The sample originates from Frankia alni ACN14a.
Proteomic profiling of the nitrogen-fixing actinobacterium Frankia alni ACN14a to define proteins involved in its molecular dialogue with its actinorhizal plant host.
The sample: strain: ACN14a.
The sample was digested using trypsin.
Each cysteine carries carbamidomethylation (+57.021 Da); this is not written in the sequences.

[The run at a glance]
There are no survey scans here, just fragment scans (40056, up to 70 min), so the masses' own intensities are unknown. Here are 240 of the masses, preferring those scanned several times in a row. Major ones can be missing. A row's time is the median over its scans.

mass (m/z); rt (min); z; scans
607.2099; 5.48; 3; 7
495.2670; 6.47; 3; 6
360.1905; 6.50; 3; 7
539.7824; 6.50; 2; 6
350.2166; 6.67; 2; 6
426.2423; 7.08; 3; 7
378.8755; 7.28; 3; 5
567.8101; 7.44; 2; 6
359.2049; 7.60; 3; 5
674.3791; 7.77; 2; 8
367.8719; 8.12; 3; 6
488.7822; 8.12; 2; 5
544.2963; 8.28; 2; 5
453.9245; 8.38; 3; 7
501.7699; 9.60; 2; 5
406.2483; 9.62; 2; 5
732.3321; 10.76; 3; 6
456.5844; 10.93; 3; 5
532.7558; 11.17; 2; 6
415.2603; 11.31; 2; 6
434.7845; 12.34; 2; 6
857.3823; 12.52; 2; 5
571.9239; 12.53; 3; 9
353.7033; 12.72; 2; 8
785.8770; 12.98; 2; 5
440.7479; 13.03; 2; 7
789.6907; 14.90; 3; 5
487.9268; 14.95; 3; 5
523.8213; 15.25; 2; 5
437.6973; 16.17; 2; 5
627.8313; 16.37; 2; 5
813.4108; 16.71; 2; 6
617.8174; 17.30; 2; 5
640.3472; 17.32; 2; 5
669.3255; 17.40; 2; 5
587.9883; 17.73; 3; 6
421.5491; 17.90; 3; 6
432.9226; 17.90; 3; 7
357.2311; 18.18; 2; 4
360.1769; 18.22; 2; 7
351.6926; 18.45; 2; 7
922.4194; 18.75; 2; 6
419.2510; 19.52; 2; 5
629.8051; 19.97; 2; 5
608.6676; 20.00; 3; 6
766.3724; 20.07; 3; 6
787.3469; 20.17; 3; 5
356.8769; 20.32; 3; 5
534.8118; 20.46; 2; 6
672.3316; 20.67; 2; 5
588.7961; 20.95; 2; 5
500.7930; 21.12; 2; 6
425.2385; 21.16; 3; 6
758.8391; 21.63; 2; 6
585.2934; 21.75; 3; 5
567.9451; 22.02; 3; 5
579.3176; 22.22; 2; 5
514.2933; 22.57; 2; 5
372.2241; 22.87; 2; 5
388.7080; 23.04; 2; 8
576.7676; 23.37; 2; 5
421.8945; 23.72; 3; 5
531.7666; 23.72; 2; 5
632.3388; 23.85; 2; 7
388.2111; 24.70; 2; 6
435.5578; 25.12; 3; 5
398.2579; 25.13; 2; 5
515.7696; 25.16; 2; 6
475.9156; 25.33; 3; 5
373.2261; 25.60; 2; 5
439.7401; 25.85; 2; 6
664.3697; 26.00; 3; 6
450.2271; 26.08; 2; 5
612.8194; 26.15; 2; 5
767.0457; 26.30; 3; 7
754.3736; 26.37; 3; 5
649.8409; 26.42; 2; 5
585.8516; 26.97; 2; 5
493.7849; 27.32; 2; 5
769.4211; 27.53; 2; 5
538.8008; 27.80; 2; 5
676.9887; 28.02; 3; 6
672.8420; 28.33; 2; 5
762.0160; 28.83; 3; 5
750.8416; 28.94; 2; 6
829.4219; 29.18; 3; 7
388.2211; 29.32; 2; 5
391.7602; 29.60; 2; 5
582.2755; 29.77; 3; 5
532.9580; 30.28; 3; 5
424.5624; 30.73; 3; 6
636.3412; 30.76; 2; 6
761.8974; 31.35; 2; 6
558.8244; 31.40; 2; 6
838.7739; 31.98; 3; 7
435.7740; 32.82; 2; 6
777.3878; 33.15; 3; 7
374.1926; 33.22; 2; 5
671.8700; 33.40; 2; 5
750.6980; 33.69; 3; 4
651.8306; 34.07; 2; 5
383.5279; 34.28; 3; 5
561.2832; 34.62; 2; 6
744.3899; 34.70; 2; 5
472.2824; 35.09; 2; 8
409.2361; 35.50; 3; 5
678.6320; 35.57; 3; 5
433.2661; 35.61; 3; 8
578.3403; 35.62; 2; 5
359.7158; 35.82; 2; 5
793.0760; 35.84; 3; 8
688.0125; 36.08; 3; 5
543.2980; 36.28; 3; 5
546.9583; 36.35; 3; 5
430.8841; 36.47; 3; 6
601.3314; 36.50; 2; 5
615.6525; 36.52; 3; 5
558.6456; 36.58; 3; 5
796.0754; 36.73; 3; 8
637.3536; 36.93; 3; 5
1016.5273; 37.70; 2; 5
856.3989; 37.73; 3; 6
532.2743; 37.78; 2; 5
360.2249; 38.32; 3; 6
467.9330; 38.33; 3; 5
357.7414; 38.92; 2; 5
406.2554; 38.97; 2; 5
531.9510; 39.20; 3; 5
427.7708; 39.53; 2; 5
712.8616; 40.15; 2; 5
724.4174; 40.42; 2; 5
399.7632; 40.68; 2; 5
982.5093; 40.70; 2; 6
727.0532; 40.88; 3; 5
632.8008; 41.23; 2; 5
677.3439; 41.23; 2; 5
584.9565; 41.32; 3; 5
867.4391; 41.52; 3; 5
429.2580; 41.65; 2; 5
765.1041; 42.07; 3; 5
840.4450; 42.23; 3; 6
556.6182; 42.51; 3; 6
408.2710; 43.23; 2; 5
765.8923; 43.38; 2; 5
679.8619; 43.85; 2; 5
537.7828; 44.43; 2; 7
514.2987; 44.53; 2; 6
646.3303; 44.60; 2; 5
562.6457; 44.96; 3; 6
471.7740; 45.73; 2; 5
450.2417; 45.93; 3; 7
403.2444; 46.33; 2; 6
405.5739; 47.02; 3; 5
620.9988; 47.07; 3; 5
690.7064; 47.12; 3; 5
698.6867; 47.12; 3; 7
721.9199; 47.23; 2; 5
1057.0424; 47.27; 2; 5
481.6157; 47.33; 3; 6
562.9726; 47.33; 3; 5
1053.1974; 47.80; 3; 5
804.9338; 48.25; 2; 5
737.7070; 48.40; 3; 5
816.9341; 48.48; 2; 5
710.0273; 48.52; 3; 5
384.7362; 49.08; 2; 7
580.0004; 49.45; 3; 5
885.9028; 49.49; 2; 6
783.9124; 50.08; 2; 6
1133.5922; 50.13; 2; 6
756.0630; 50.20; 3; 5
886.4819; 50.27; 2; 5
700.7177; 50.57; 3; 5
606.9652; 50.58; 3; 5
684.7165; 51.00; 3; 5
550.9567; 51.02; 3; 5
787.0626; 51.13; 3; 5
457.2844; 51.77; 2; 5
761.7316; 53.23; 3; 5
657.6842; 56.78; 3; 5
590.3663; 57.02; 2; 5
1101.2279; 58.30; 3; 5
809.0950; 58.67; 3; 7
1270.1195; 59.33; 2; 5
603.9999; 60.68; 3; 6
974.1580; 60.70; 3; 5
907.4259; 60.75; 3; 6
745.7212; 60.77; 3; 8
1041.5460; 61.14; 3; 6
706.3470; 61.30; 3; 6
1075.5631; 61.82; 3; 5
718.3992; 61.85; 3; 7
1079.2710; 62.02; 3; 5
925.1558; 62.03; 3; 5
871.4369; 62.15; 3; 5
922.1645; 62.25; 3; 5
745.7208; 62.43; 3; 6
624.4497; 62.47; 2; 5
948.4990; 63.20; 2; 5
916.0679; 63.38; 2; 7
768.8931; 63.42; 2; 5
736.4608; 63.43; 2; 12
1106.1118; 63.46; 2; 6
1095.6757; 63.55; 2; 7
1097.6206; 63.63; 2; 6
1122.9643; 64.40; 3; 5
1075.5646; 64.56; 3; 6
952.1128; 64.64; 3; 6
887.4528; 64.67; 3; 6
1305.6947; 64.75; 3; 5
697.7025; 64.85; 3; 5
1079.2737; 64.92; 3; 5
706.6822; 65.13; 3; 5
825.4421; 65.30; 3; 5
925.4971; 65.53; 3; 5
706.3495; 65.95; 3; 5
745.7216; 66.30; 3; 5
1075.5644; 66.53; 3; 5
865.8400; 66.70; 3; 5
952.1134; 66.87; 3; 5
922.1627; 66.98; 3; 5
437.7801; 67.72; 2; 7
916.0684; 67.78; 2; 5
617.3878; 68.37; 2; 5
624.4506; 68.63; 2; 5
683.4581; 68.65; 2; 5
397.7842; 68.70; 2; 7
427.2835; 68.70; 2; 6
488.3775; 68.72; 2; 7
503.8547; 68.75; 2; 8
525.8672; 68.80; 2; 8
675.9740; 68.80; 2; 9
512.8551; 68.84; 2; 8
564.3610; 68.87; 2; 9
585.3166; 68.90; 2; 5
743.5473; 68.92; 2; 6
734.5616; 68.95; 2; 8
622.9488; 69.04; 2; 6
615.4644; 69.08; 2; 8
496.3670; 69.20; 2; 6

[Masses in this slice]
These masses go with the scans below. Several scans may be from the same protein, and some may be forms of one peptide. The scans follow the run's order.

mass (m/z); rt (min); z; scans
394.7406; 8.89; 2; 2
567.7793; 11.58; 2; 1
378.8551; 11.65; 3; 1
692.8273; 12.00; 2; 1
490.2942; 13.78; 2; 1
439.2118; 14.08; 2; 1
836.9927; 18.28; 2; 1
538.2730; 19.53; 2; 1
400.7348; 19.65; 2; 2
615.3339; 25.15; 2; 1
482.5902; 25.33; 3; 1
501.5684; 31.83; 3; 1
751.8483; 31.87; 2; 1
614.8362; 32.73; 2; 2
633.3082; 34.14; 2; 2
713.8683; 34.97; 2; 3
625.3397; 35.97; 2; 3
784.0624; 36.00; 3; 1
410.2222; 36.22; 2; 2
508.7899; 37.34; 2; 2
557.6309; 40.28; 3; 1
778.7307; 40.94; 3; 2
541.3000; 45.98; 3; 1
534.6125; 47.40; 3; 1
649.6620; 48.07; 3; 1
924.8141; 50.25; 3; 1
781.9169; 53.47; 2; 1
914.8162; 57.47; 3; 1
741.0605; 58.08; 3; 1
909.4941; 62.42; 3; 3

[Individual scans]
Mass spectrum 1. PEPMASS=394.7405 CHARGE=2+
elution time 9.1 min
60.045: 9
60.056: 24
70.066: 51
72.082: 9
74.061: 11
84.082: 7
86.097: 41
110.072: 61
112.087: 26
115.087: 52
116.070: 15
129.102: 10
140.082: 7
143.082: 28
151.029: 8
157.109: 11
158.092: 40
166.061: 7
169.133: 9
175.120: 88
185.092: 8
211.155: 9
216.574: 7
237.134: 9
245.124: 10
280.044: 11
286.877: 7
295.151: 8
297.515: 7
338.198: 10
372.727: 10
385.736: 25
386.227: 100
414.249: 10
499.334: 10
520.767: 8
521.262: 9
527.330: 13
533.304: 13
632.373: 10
Peak identities:
175.120 y1
533.304 y5
632.373 y6
414.249 b4
527.330 b5
157.109 y1-H2O
158.092 y1-NH3
245.124 y2-NH3
499.334 a5
385.736 prec-H2O^2
386.227 prec-NH3^2
60.045 immonium S
72.082 immonium V
74.061 immonium T
86.097 immonium L/I
112.087 immonium R-NH3
Candidate sequences:
  RVTGISR (almost certain)

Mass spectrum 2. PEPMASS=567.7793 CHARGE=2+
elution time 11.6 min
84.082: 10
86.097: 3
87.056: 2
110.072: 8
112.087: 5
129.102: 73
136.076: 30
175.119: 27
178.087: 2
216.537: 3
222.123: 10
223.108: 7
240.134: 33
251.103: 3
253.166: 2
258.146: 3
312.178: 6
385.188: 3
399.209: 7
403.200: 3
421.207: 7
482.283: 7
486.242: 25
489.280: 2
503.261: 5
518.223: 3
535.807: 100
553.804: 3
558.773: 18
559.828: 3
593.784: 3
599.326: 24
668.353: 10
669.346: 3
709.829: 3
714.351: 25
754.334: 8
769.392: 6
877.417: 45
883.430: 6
Peak identities:
175.119 y1
312.178 y2
399.209 y3
486.242 y4
599.326 y5
714.351 y6
877.417 y7
503.261 y8^2
258.146 b2
421.207 b3
240.134 b2-H2O
403.200 b3-H2O
518.223 b4-H2O
558.773 prec-H2O^2
84.082 immonium K-NH3
86.097 immonium L/I
110.072 immonium H
112.087 immonium R-NH3
136.076 immonium Y
Candidate sequences:
  EKYDLSSHR (almost certain)

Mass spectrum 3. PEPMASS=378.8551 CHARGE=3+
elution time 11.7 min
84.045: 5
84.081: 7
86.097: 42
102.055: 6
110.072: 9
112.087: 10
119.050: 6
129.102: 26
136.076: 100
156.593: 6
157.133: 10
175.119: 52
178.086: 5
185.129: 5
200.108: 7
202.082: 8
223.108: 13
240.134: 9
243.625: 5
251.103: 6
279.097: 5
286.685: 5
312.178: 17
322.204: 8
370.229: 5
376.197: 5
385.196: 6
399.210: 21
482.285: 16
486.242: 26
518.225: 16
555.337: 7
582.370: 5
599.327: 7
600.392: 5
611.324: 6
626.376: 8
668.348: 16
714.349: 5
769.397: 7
The same neutral mass as scan 2, at another charge and at about the same time. The peaks in common include that scan's y1, y2, y3, y4, y5 and y6.
Peak identities:
175.119 y1
312.178 y2
156.593 y2^2
399.210 y3
200.108 y3^2
486.242 y4
243.625 y4^2
599.327 y5
714.349 y6
240.134 b2-H2O
518.225 b4-H2O
102.055 a1
251.103 internal YD-CO
279.097 internal YD
84.045 immonium E-H2O
84.081 immonium K-NH3
86.097 immonium L/I
110.072 immonium H
112.087 immonium R-NH3
136.076 immonium Y
Candidate sequences:
  EKYDLSSHR (almost certain)

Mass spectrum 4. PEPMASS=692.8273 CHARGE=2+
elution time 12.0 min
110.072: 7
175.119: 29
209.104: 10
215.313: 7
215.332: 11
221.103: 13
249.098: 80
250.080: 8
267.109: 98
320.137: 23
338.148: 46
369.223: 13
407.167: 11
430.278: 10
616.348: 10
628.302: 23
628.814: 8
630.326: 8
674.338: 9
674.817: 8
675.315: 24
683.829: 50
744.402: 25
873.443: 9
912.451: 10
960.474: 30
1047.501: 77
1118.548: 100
Peak identities:
175.119 y1
744.402 y6
1118.548 y9
628.302 y10^2
267.109 b2
630.326 y5-NH3
249.098 b2-H2O
683.829 prec-H2O^2
110.072 immonium H
Candidate sequences:
  EHWGMPPVFER (highly likely)

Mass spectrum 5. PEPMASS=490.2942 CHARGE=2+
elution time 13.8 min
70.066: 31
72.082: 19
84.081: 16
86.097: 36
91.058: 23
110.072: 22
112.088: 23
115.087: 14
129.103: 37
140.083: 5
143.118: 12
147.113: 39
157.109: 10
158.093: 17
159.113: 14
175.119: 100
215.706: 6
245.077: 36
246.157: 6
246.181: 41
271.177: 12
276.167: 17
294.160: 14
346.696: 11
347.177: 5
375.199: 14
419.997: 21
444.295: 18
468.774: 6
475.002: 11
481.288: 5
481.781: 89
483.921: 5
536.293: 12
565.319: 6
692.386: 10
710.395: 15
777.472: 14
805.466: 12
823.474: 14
Peak identities:
175.119 y1
444.295 y4
710.395 y6
823.474 y7
536.293 b4
692.386 b6
346.696 b6^2
805.466 b7
157.109 y1-H2O
158.093 y1-NH3
271.177 y2-NH3
777.472 a7
481.288 prec-H2O^2
481.781 prec-NH3^2
72.082 immonium V
86.097 immonium L/I
110.072 immonium H
112.088 immonium R-NH3
Candidate sequences:
  RLHEVGLR (almost certain)

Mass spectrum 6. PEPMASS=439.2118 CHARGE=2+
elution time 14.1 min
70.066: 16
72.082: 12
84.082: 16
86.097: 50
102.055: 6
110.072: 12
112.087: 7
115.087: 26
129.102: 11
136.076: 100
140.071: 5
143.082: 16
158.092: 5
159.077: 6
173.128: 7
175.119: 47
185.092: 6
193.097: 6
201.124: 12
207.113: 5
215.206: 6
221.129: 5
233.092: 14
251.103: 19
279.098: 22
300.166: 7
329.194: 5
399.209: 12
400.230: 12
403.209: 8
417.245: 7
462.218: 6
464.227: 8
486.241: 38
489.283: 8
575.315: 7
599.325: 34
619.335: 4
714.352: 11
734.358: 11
Compared with scan 3, this peptide measures about 257.13 Da lighter. The peaks in common include scan 3's y1, y3, y4, y5 and y6.
Peak identities:
175.119 y1
399.209 y3
486.241 y4
599.325 y5
300.166 y5^2
714.352 y6
279.098 b2
158.092 y1-NH3
251.103 a2
173.128 internal LS-CO
201.124 internal LS
86.097 immonium L/I
110.072 immonium H
112.087 immonium R-NH3
136.076 immonium Y
Candidate sequences:
  YDLSSHR (almost certain)

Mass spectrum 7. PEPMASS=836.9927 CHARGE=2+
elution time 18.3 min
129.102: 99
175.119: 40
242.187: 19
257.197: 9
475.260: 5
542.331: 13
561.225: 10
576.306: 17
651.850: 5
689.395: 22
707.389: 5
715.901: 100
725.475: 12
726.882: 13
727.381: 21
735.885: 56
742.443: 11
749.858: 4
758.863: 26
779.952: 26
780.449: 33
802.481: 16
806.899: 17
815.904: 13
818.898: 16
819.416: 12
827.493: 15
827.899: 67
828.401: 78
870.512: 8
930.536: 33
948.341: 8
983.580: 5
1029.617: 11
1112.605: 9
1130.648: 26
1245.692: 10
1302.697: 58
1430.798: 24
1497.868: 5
Peak identities: nothing assigned
Candidate sequences: no reliable match

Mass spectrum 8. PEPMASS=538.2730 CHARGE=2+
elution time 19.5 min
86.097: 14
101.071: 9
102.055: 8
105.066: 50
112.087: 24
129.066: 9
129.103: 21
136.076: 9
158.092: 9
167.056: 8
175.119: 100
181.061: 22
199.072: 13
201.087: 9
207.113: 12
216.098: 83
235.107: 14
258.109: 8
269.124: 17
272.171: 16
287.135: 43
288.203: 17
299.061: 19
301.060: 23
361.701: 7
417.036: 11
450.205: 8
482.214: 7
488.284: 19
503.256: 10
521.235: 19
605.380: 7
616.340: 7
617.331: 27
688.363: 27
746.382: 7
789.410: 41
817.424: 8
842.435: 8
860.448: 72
Peak identities:
175.119 y1
288.203 y2
488.284 y4
617.331 y5
688.363 y6
789.410 y7
860.448 y8
216.098 b2
287.135 b3
158.092 y1-NH3
842.435 y8-H2O
199.072 b2-NH3
269.124 b3-H2O
201.087 internal AE
86.097 immonium L/I
101.071 immonium Q
102.055 immonium E
112.087 immonium R-NH3
Candidate sequences:
  SQATAEAELR (almost certain)

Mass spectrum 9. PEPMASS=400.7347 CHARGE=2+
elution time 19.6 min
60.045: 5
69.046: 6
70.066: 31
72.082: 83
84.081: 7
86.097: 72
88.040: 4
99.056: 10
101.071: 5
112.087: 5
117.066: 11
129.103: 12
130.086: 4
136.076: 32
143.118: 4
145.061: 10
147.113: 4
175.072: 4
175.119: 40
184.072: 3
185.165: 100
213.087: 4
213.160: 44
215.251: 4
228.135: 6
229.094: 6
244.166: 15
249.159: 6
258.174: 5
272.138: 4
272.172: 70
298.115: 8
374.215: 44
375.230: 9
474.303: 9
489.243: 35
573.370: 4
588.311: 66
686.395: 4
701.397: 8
Peak identities:
175.119 y1
374.215 y3
489.243 y4
588.311 y5
701.397 y6
213.160 b2
185.165 a2
72.082 immonium V
86.097 immonium L/I
88.040 immonium D
101.071 immonium Q
112.087 immonium R-NH3
Candidate sequences:
  VLVDAQR (almost certain)

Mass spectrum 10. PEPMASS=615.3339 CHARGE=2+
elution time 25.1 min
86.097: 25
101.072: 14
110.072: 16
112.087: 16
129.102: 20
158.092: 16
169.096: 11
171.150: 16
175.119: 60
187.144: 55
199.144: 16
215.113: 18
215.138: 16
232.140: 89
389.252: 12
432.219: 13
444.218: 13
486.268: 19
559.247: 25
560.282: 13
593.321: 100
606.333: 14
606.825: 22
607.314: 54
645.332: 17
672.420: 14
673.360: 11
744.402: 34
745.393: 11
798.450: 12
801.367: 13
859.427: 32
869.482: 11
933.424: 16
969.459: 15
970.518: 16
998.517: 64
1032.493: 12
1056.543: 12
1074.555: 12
Peak identities:
175.119 y1
232.140 y2
432.219 y4
560.282 y5
673.360 y6
744.402 y7
859.427 y8
215.138 b2
486.268 b4
798.450 b7
869.482 b8
998.517 b9
158.092 y1-NH3
215.113 y2-NH3
187.144 a2
606.333 prec-H2O^2
606.825 prec-NH3^2
86.097 immonium L/I
101.072 immonium Q
112.087 immonium R-NH3
Candidate sequences:
  TLRDALQAEGR (almost certain)

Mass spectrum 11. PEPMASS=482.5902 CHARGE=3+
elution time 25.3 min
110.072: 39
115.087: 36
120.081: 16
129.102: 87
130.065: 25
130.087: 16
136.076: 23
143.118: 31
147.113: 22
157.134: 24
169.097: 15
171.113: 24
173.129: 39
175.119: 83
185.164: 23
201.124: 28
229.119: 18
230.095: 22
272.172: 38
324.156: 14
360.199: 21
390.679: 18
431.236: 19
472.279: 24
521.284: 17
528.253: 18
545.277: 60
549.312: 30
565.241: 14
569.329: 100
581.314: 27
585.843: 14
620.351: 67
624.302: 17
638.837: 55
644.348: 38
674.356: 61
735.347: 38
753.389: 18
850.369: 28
Peak identities:
147.113 y1
472.279 y4
569.329 y5
171.113 b2
549.312 b6
620.351 b7
129.102 y1-H2O
130.087 y1-NH3
143.118 a2
324.156 internal PPE
110.072 immonium H
Candidate sequences:
  VAVHAAAPCPPEVK (highly likely)

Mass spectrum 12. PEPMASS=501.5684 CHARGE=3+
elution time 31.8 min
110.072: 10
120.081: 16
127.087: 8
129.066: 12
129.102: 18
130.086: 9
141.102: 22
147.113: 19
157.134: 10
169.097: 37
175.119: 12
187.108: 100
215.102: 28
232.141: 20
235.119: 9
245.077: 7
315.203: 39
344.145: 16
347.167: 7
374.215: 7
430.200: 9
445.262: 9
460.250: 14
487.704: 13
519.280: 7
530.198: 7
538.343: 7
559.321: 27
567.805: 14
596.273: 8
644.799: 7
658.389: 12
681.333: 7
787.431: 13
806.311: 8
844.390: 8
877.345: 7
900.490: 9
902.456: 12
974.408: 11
Peak identities:
147.113 y1
315.203 y3
681.333 y6
844.390 y7
596.273 y10^2
644.799 y11^2
430.200 y11^3
215.102 b2
129.102 y1-H2O
130.086 y1-NH3
187.108 a2
141.102 internal PA-CO
169.097 internal PA
530.198 internal YHND
110.072 immonium H
120.081 immonium F
Candidate sequences:
  DVPAFEYHNDPAK (almost certain)

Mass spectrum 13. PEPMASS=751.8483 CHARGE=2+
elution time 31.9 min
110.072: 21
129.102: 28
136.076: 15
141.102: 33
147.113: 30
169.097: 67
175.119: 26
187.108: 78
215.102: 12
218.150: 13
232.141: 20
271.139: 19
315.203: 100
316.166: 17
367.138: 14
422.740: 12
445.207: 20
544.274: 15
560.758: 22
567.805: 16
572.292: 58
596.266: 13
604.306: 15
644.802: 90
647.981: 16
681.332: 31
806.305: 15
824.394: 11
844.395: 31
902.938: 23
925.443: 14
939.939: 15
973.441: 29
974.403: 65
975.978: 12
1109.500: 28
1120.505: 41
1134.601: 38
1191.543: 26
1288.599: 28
The same neutral mass as scan 12, in a different charge state and at about the same time. Shared peaks include that scan's b2, y1, y3, y6, y7 and y11^2.
Peak identities:
147.113 y1
218.150 y2
315.203 y3
544.274 y5
681.332 y6
844.395 y7
973.441 y8
1120.505 y9
560.758 y9^2
1191.543 y10
1288.599 y11
644.802 y11^2
215.102 b2
129.102 y1-H2O
187.108 a2
141.102 internal PA-CO
169.097 internal PA
316.166 internal PAF
367.138 internal HND
445.207 internal PAFE
110.072 immonium H
136.076 immonium Y
Candidate sequences:
  DVPAFEYHNDPAK (almost certain)

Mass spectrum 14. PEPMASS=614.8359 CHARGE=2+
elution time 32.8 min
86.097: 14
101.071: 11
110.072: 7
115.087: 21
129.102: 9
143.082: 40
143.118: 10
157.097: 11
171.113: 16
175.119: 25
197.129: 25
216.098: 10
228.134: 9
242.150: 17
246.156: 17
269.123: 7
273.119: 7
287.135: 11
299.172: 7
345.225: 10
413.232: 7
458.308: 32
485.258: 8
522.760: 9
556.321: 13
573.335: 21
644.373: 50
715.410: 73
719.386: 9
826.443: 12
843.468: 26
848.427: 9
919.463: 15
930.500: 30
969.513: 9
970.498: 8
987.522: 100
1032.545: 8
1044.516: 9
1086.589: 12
Peak identities:
175.119 y1
246.156 y2
345.225 y3
458.308 y4
573.335 y5
644.373 y6
715.410 y7
843.468 y8
930.500 y9
987.522 y10
1086.589 y11
143.082 b2
242.150 b3
299.172 b4
826.443 y8-NH3
413.232 y8-H2O^2
969.513 y10-H2O
970.498 y10-NH3
485.258 y10-H2O^2
115.087 a2
129.102 internal VG-CO
143.118 internal AV-CO
157.097 internal VG
171.113 internal AV
216.098 internal SQ
228.134 internal AVG
269.123 internal SQA-H2O
273.119 internal GSQ
287.135 internal SQA
86.097 immonium L/I
101.071 immonium Q
Candidate sequences:
  AAVGSQAADLVAR (almost certain)

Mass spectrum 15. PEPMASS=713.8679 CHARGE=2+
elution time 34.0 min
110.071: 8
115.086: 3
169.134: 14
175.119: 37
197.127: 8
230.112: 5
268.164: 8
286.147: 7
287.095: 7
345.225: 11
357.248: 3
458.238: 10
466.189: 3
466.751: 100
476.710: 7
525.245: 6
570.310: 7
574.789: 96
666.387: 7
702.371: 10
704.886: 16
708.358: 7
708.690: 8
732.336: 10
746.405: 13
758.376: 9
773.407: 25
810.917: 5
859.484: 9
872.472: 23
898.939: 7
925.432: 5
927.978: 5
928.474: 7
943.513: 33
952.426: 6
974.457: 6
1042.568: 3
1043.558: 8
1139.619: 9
Peak identities:
175.119 y1
702.371 y5
773.407 y6
872.472 y7
943.513 y8
1042.568 y9
1139.619 y10
570.310 y10^2
287.095 b3
466.189 b5-NH3
268.164 internal PVA
110.071 immonium H
Candidate sequences:
  GDNPVAVAYQHVR selected as M+1 (almost certain)

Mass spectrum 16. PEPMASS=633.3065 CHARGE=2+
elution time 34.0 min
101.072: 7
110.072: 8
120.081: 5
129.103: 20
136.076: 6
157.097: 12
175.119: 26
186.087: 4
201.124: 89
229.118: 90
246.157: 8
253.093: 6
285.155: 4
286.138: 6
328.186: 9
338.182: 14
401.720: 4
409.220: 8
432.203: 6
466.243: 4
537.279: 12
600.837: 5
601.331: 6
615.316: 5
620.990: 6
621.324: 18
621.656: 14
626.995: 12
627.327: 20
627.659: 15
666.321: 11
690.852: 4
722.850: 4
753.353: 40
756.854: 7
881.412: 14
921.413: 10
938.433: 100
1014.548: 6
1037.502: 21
Peak identities:
175.119 y1
246.157 y2
409.220 y3
537.279 y4
666.321 y5
753.353 y6
881.412 y7
938.433 y8
1037.502 y9
229.118 b2
328.186 b3
432.203 y7-H2O^2
921.413 y8-NH3
201.124 a2
129.103 internal VG-CO
157.097 internal VG
186.087 internal GQ
285.155 internal VGQ
101.072 immonium Q
136.076 immonium Y
Candidate sequences:
  DLVGQSEQYAR (highly likely)

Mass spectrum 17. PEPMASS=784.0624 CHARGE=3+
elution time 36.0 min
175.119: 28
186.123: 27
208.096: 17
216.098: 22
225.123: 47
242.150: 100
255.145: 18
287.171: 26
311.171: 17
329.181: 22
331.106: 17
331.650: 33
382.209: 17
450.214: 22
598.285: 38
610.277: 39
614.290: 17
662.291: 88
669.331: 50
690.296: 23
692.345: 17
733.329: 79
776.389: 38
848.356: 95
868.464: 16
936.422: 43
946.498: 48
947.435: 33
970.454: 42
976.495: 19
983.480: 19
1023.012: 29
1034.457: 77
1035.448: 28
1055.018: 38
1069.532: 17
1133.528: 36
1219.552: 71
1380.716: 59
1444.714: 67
Peak identities:
175.119 y1
450.214 y4
662.291 y6
331.650 y6^2
733.329 y7
848.356 y8
947.435 y9
1034.457 y10
1133.528 y11
1444.714 y14
1055.018 y21^2
242.150 b2
329.181 b3
669.331 y7-CH4SO
970.454 y10-CH4SO
1069.532 y11-CH4SO
1380.716 y14-CH4SO
1023.012 y21-CH4SO^2
225.123 b2-NH3
311.171 b3-H2O
382.209 b4-H2O
186.123 internal GK
216.098 internal QS
287.171 internal TGK
Candidate sequences:
  LQSAGYTGKPTIVSVDAPDM[Oxidation]AGR (almost certain)

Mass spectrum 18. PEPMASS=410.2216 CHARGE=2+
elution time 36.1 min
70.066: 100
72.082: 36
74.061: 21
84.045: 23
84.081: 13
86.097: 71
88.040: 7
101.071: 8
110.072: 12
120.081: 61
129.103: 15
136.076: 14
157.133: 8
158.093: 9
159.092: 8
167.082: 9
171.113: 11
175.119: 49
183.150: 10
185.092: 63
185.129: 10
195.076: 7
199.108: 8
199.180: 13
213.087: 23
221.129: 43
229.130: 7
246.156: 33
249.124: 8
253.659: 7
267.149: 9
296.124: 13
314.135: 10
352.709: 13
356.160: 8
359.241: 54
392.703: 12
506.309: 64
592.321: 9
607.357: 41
Peak identities:
175.119 y1
246.156 y2
359.241 y3
506.309 y4
253.659 y4^2
607.357 y5
352.709 y6^2
213.087 b2
314.135 b3
158.093 y1-NH3
229.130 y2-NH3
195.076 b2-H2O
296.124 b3-H2O
88.040 a1
185.092 a2
157.133 internal LA-CO
171.113 internal PT-CO
185.129 internal LA
199.108 internal PT
221.129 internal TF-CO
249.124 internal TF
70.066 immonium P
74.061 immonium T
86.097 immonium L/I
120.081 immonium F
Candidate sequences:
  DPTFLAR (almost certain)

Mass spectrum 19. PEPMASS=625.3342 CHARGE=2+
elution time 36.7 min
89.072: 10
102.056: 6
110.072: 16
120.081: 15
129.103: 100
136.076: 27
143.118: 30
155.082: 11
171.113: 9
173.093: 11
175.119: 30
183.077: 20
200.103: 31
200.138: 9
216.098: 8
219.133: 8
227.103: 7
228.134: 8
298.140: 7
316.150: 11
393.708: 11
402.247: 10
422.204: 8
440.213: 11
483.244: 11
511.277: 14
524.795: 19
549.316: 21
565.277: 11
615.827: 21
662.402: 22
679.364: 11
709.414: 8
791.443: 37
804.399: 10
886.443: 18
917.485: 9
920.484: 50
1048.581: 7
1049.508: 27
Peak identities:
175.119 y1
402.247 y3
549.316 y4
662.402 y5
791.443 y6
920.484 y7
1048.581 y8
524.795 y8^2
183.077 b2-H2O
440.213 b4-H2O
102.056 a1
173.093 a2
615.827 prec-H2O^2
120.081 immonium F
Candidate sequences:
  EAKEELFNLR selected as M+1 (highly likely)

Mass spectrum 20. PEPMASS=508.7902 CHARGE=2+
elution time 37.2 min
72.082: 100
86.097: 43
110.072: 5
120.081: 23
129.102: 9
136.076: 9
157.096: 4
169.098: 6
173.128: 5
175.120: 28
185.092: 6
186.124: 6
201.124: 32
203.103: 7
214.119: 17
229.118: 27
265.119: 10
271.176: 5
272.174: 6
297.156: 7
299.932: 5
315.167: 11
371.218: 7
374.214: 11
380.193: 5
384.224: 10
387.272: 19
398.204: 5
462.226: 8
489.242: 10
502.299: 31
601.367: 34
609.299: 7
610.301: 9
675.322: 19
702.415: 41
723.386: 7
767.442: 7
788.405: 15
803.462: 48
Peak identities:
175.120 y1
387.272 y3
502.299 y4
601.367 y5
702.415 y6
803.462 y7
214.119 b3
315.167 b4
271.176 y2-NH3
297.156 b4-H2O
398.204 b5-H2O
186.124 a3
129.102 internal GV-CO
157.096 internal GV
173.128 internal VT-CO
185.092 internal TT-H2O
201.124 internal VT
203.103 internal TT
72.082 immonium V
86.097 immonium L/I
Candidate sequences:
  GGVTTVDVLR (almost certain)

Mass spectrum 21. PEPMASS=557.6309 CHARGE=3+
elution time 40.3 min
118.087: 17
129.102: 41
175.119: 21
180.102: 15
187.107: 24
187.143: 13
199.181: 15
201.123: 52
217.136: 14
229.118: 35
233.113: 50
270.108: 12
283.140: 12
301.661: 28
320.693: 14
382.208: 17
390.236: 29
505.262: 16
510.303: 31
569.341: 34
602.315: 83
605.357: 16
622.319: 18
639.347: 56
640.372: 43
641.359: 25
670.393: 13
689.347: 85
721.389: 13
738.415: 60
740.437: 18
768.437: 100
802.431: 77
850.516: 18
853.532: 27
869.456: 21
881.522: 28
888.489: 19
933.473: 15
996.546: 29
Peak identities:
390.236 y4
505.262 y5
602.315 y6
301.661 y6^2
689.347 y7
802.431 y8
933.473 y9
229.118 b2
639.347 b6
738.415 b7
869.456 b8
129.102 y1-H2O
187.107 y4-NH3^2
622.319 b6-NH3
721.389 b7-NH3
201.123 a2
270.108 internal PDG
283.140 internal PAN
382.208 internal PANV
Candidate sequences:
  DIKPANVMLSPDGSVK (almost certain)

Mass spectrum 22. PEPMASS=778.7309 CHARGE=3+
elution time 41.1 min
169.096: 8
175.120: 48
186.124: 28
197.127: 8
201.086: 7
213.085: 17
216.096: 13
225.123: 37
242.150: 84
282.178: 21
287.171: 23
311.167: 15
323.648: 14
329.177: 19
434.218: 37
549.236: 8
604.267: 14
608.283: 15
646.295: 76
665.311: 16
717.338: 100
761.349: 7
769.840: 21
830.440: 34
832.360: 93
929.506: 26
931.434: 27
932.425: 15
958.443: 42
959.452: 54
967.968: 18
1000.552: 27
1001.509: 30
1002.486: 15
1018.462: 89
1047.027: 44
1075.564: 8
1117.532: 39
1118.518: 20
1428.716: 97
Compared with scan 17, this peptide measures about 15.99 Da lighter. Shared peaks include scan 17's b2, b3 and y1. Shifted by that mass, divided by the ion's charge: scan 17's y4 to 434.218, y6 to 646.295, y6^2 to 323.648, y7 to 717.338, y8 to 832.360.
Peak identities:
175.120 y1
434.218 y4
549.236 y5
646.295 y6
323.648 y6^2
717.338 y7
832.360 y8
931.434 y9
1018.462 y10
1117.532 y11
1428.716 y14
967.968 y19^2
1047.027 y21^2
242.150 b2
329.177 b3
225.123 b2-NH3
311.167 b3-H2O
761.349 b8-NH3
169.096 internal AP
186.124 internal GK
213.085 internal PD
216.096 internal QS
287.171 internal TGK
Candidate sequences:
  LQSAGYTGKPTIVSVDAPDMAGR (almost certain)

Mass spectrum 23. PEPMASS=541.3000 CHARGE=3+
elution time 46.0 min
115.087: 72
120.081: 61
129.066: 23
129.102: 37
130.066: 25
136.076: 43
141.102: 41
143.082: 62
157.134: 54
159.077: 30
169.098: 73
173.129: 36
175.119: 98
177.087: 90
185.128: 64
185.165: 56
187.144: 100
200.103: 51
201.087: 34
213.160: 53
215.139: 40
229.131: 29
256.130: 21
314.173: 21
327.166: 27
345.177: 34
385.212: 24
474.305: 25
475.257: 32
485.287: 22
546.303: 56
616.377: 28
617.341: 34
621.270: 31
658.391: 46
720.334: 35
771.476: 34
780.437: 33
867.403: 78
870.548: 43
Peak identities:
177.087 y2
345.177 y4
185.128 b2
385.212 b4
159.077 y2-H2O
327.166 y4-H2O
157.134 a2
Candidate sequences:
  LAAELAEGVRAPVPASA (highly likely)

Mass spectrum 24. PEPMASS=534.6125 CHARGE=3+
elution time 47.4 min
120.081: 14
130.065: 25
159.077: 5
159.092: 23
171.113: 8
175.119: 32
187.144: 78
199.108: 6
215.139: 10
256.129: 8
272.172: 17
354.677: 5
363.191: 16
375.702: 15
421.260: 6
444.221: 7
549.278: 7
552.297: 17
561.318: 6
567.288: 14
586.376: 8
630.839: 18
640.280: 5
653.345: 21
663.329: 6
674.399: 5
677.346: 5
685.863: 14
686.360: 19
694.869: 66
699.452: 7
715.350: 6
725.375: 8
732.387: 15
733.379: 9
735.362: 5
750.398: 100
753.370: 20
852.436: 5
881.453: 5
Peak identities:
175.119 y1
421.260 y3
552.297 y4
653.345 y5
750.398 y6
375.702 y6^2
215.139 b2
567.288 b5
753.370 b6
852.436 b7
732.387 y6-H2O
549.278 b5-H2O
735.362 b6-H2O
187.144 a2
725.375 a6
171.113 internal PT-CO
199.108 internal PT
120.081 immonium F
159.092 immonium W
Candidate sequences:
  ITHSQWVPTMFVR (almost certain)

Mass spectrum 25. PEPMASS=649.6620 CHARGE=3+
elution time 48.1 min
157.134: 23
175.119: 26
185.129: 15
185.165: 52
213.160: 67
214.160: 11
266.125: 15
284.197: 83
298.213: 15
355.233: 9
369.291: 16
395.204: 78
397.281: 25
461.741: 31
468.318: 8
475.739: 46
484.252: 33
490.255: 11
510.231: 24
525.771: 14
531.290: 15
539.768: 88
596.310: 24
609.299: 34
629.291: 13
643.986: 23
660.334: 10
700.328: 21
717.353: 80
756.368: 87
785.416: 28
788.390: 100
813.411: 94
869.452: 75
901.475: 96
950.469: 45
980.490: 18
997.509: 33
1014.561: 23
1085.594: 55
Peak identities: nothing assigned
Candidate sequences: none found

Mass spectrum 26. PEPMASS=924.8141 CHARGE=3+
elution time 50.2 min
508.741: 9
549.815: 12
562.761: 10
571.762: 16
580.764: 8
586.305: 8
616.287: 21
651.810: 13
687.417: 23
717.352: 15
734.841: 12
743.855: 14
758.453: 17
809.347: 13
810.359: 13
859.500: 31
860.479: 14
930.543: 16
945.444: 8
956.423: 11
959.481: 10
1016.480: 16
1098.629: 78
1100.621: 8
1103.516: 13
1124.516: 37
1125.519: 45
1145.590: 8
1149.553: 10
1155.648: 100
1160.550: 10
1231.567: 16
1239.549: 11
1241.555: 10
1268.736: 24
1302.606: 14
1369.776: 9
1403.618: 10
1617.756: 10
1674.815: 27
Peak identities:
687.417 y7
758.453 y8
859.500 y9
930.543 y10
1098.629 y12
549.815 y12^2
1155.648 y13
1268.736 y14
1369.776 y15
586.305 b5
717.352 b6
945.444 b10
1016.480 b11
508.741 b11^2
1103.516 b12
1160.550 b13
580.764 b13^2
1231.567 b14
616.287 b14^2
1302.606 b15
651.810 b15^2
1674.815 b19
571.762 b13-H2O^2
743.855 b17-H2O^2
1149.553 b27-NH3^2
Candidate sequences:
  RVQAMMGGGGASGAATTLGPAATAGTALLGR (almost certain)

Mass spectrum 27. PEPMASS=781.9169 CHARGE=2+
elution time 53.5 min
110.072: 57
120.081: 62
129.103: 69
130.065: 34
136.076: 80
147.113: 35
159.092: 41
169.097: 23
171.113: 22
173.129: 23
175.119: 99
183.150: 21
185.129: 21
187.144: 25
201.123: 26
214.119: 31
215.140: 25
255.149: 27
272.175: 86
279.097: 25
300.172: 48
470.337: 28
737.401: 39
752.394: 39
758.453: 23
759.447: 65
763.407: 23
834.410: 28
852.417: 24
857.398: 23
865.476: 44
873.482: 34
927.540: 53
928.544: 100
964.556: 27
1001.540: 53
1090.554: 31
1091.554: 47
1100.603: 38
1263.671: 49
Peak identities:
175.119 y1
758.453 y7
873.482 y8
1001.540 y9
1100.603 y10
1263.671 y11
300.172 b2
272.175 a2
136.076 immonium Y
159.092 immonium W
Candidate sequences:
  WLYVQDQVLTAAR (almost certain)

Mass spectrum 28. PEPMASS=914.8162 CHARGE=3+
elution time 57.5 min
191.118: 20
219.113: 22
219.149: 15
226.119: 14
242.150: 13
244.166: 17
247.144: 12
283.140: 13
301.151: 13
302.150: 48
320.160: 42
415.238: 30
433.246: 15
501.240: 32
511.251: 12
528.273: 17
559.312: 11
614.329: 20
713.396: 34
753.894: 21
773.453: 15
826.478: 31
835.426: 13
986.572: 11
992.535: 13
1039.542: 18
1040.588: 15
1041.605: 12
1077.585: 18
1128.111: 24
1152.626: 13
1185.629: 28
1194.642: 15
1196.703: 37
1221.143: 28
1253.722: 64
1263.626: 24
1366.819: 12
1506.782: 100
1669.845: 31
Peak identities:
244.166 y2
191.118 y3^2
1039.542 y9
1152.626 y10
1506.782 y13
753.894 y13^2
1669.845 y14
835.426 y14^2
219.113 b2
320.160 b3
433.246 b4
302.150 b3-H2O
415.238 b4-H2O
226.119 internal PQ
301.151 internal SGGV
Candidate sequences:
  AFTIISGGVNIYPQEIEDSLTLHPK (highly likely)

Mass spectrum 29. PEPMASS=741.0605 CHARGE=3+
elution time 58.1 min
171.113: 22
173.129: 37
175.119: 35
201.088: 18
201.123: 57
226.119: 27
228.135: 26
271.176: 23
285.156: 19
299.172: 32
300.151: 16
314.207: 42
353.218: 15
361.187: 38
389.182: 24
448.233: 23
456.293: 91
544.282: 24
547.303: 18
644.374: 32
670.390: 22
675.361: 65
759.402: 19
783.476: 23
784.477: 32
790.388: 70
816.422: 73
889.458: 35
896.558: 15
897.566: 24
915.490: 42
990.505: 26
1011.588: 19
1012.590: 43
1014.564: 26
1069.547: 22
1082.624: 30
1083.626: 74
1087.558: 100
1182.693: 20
Peak identities:
175.119 y1
448.233 y4
547.303 y5
675.361 y7
790.388 y8
889.458 y9
990.505 y10
1087.558 y11
544.282 y11^2
201.123 b2
314.207 b3
1069.547 y11-H2O
173.129 a2
226.119 internal PAG
228.135 internal GAV
299.172 internal GAVA
389.182 internal PAGY
Candidate sequences:
  SLLVGYLPAGYPTVDGAVAAMR (highly likely)

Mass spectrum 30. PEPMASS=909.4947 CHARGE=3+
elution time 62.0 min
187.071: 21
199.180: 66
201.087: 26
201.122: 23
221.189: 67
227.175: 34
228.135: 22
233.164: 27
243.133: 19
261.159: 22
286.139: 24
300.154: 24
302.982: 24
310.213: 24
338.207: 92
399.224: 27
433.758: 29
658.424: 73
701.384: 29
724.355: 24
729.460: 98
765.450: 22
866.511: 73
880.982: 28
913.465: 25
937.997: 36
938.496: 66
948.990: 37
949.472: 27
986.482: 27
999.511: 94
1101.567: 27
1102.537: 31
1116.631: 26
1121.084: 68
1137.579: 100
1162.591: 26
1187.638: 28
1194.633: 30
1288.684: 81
Peak identities: nothing assigned
Candidate sequences: no reliable match

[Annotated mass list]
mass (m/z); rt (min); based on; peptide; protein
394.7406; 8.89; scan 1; RVTGISR; trpA
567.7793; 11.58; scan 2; EKYDLSSHR; Acyl-CoA ligase (Q0REF2)
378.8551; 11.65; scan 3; EKYDLSSHR; Acyl-CoA ligase (Q0REF2)
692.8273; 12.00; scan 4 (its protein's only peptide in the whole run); EHWGMPPVFER; Uncharacterized protein (Q0RIG3) (rests on one peptide)
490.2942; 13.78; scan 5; RLHEVGLR; Acyl-CoA ligase (Q0REF2)
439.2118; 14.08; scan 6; YDLSSHR; Acyl-CoA ligase (Q0REF2)
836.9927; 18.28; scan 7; unknown; -
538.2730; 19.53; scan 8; SQATAEAELR; non-specific serine/threonine protein kinase (Q0RB10)
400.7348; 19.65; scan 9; VLVDAQR; trpA
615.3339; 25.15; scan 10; TLRDALQAEGR; non-specific serine/threonine protein kinase (Q0RB10)
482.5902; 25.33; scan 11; VAVHAAAPCPPEVK; Acyl-CoA ligase (Q0REF2)
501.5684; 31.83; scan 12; DVPAFEYHNDPAK; Acyl-CoA ligase (Q0REF2)
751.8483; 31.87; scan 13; DVPAFEYHNDPAK; Acyl-CoA ligase (Q0REF2)
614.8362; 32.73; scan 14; AAVGSQAADLVAR; trpA
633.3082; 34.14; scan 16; DLVGQSEQYAR; non-specific serine/threonine protein kinase (Q0RB10)
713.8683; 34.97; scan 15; GDNPVAVAYQHVR selected as M+1; non-specific serine/threonine protein kinase (Q0RB10)
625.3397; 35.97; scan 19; EAKEELFNLR selected as M+1; rpmC
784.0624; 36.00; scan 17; LQSAGYTGKPTIVSVDAPDM[Oxidation]AGR; non-specific serine/threonine protein kinase (Q0RB10)
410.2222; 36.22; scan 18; DPTFLAR; non-specific serine/threonine protein kinase (Q0RB10)
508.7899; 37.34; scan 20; GGVTTVDVLR; trpA
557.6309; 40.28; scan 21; DIKPANVMLSPDGSVK; non-specific serine/threonine protein kinase (Q0RB10)
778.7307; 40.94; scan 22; LQSAGYTGKPTIVSVDAPDMAGR; non-specific serine/threonine protein kinase (Q0RB10)
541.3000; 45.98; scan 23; LAAELAEGVRAPVPASA; trpA
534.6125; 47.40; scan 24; ITHSQWVPTMFVR; Acyl-CoA ligase (Q0REF2)
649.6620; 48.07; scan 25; unknown; -
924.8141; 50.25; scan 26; RVQAMMGGGGASGAATTLGPAATAGTALLGR; non-specific serine/threonine protein kinase (Q0RB10)
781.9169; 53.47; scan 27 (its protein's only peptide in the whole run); WLYVQDQVLTAAR; citF (rests on one peptide)
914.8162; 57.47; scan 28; AFTIISGGVNIYPQEIEDSLTLHPK; Acyl-CoA ligase (Q0REF2)
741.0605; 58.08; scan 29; SLLVGYLPAGYPTVDGAVAAMR; trpA
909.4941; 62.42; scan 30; unknown; -

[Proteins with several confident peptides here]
- Scans 1, 9, 14, 20, 23 and 29: 6 peptides of Tryptophan synthase alpha chain (trpA, Q0RFY1). These scans cover residues 18-39, 75-84, 164-170, 186-198, 238-244 and 259-275 of its 275 residues.
- Scans 2, 3, 5, 6, 11, 12, 13, 24 and 28: 7 peptides of Acyl-CoA ligase (FRAAL5525, Q0REF2). These scans cover residues 61-68, 271-283, 293-315, 384-396 and 430-454 of its 536 residues.
- Scans 8, 10, 15, 16, 17, 18, 21, 22 and 26: 8 peptides of non-specific serine/threonine protein kinase (FRAAL6755, Q0RB10). These scans cover residues 59-65, 109-119, 148-163, 228-240, 291-321, 424-434, 437-459 and 498-507 of its 701 residues.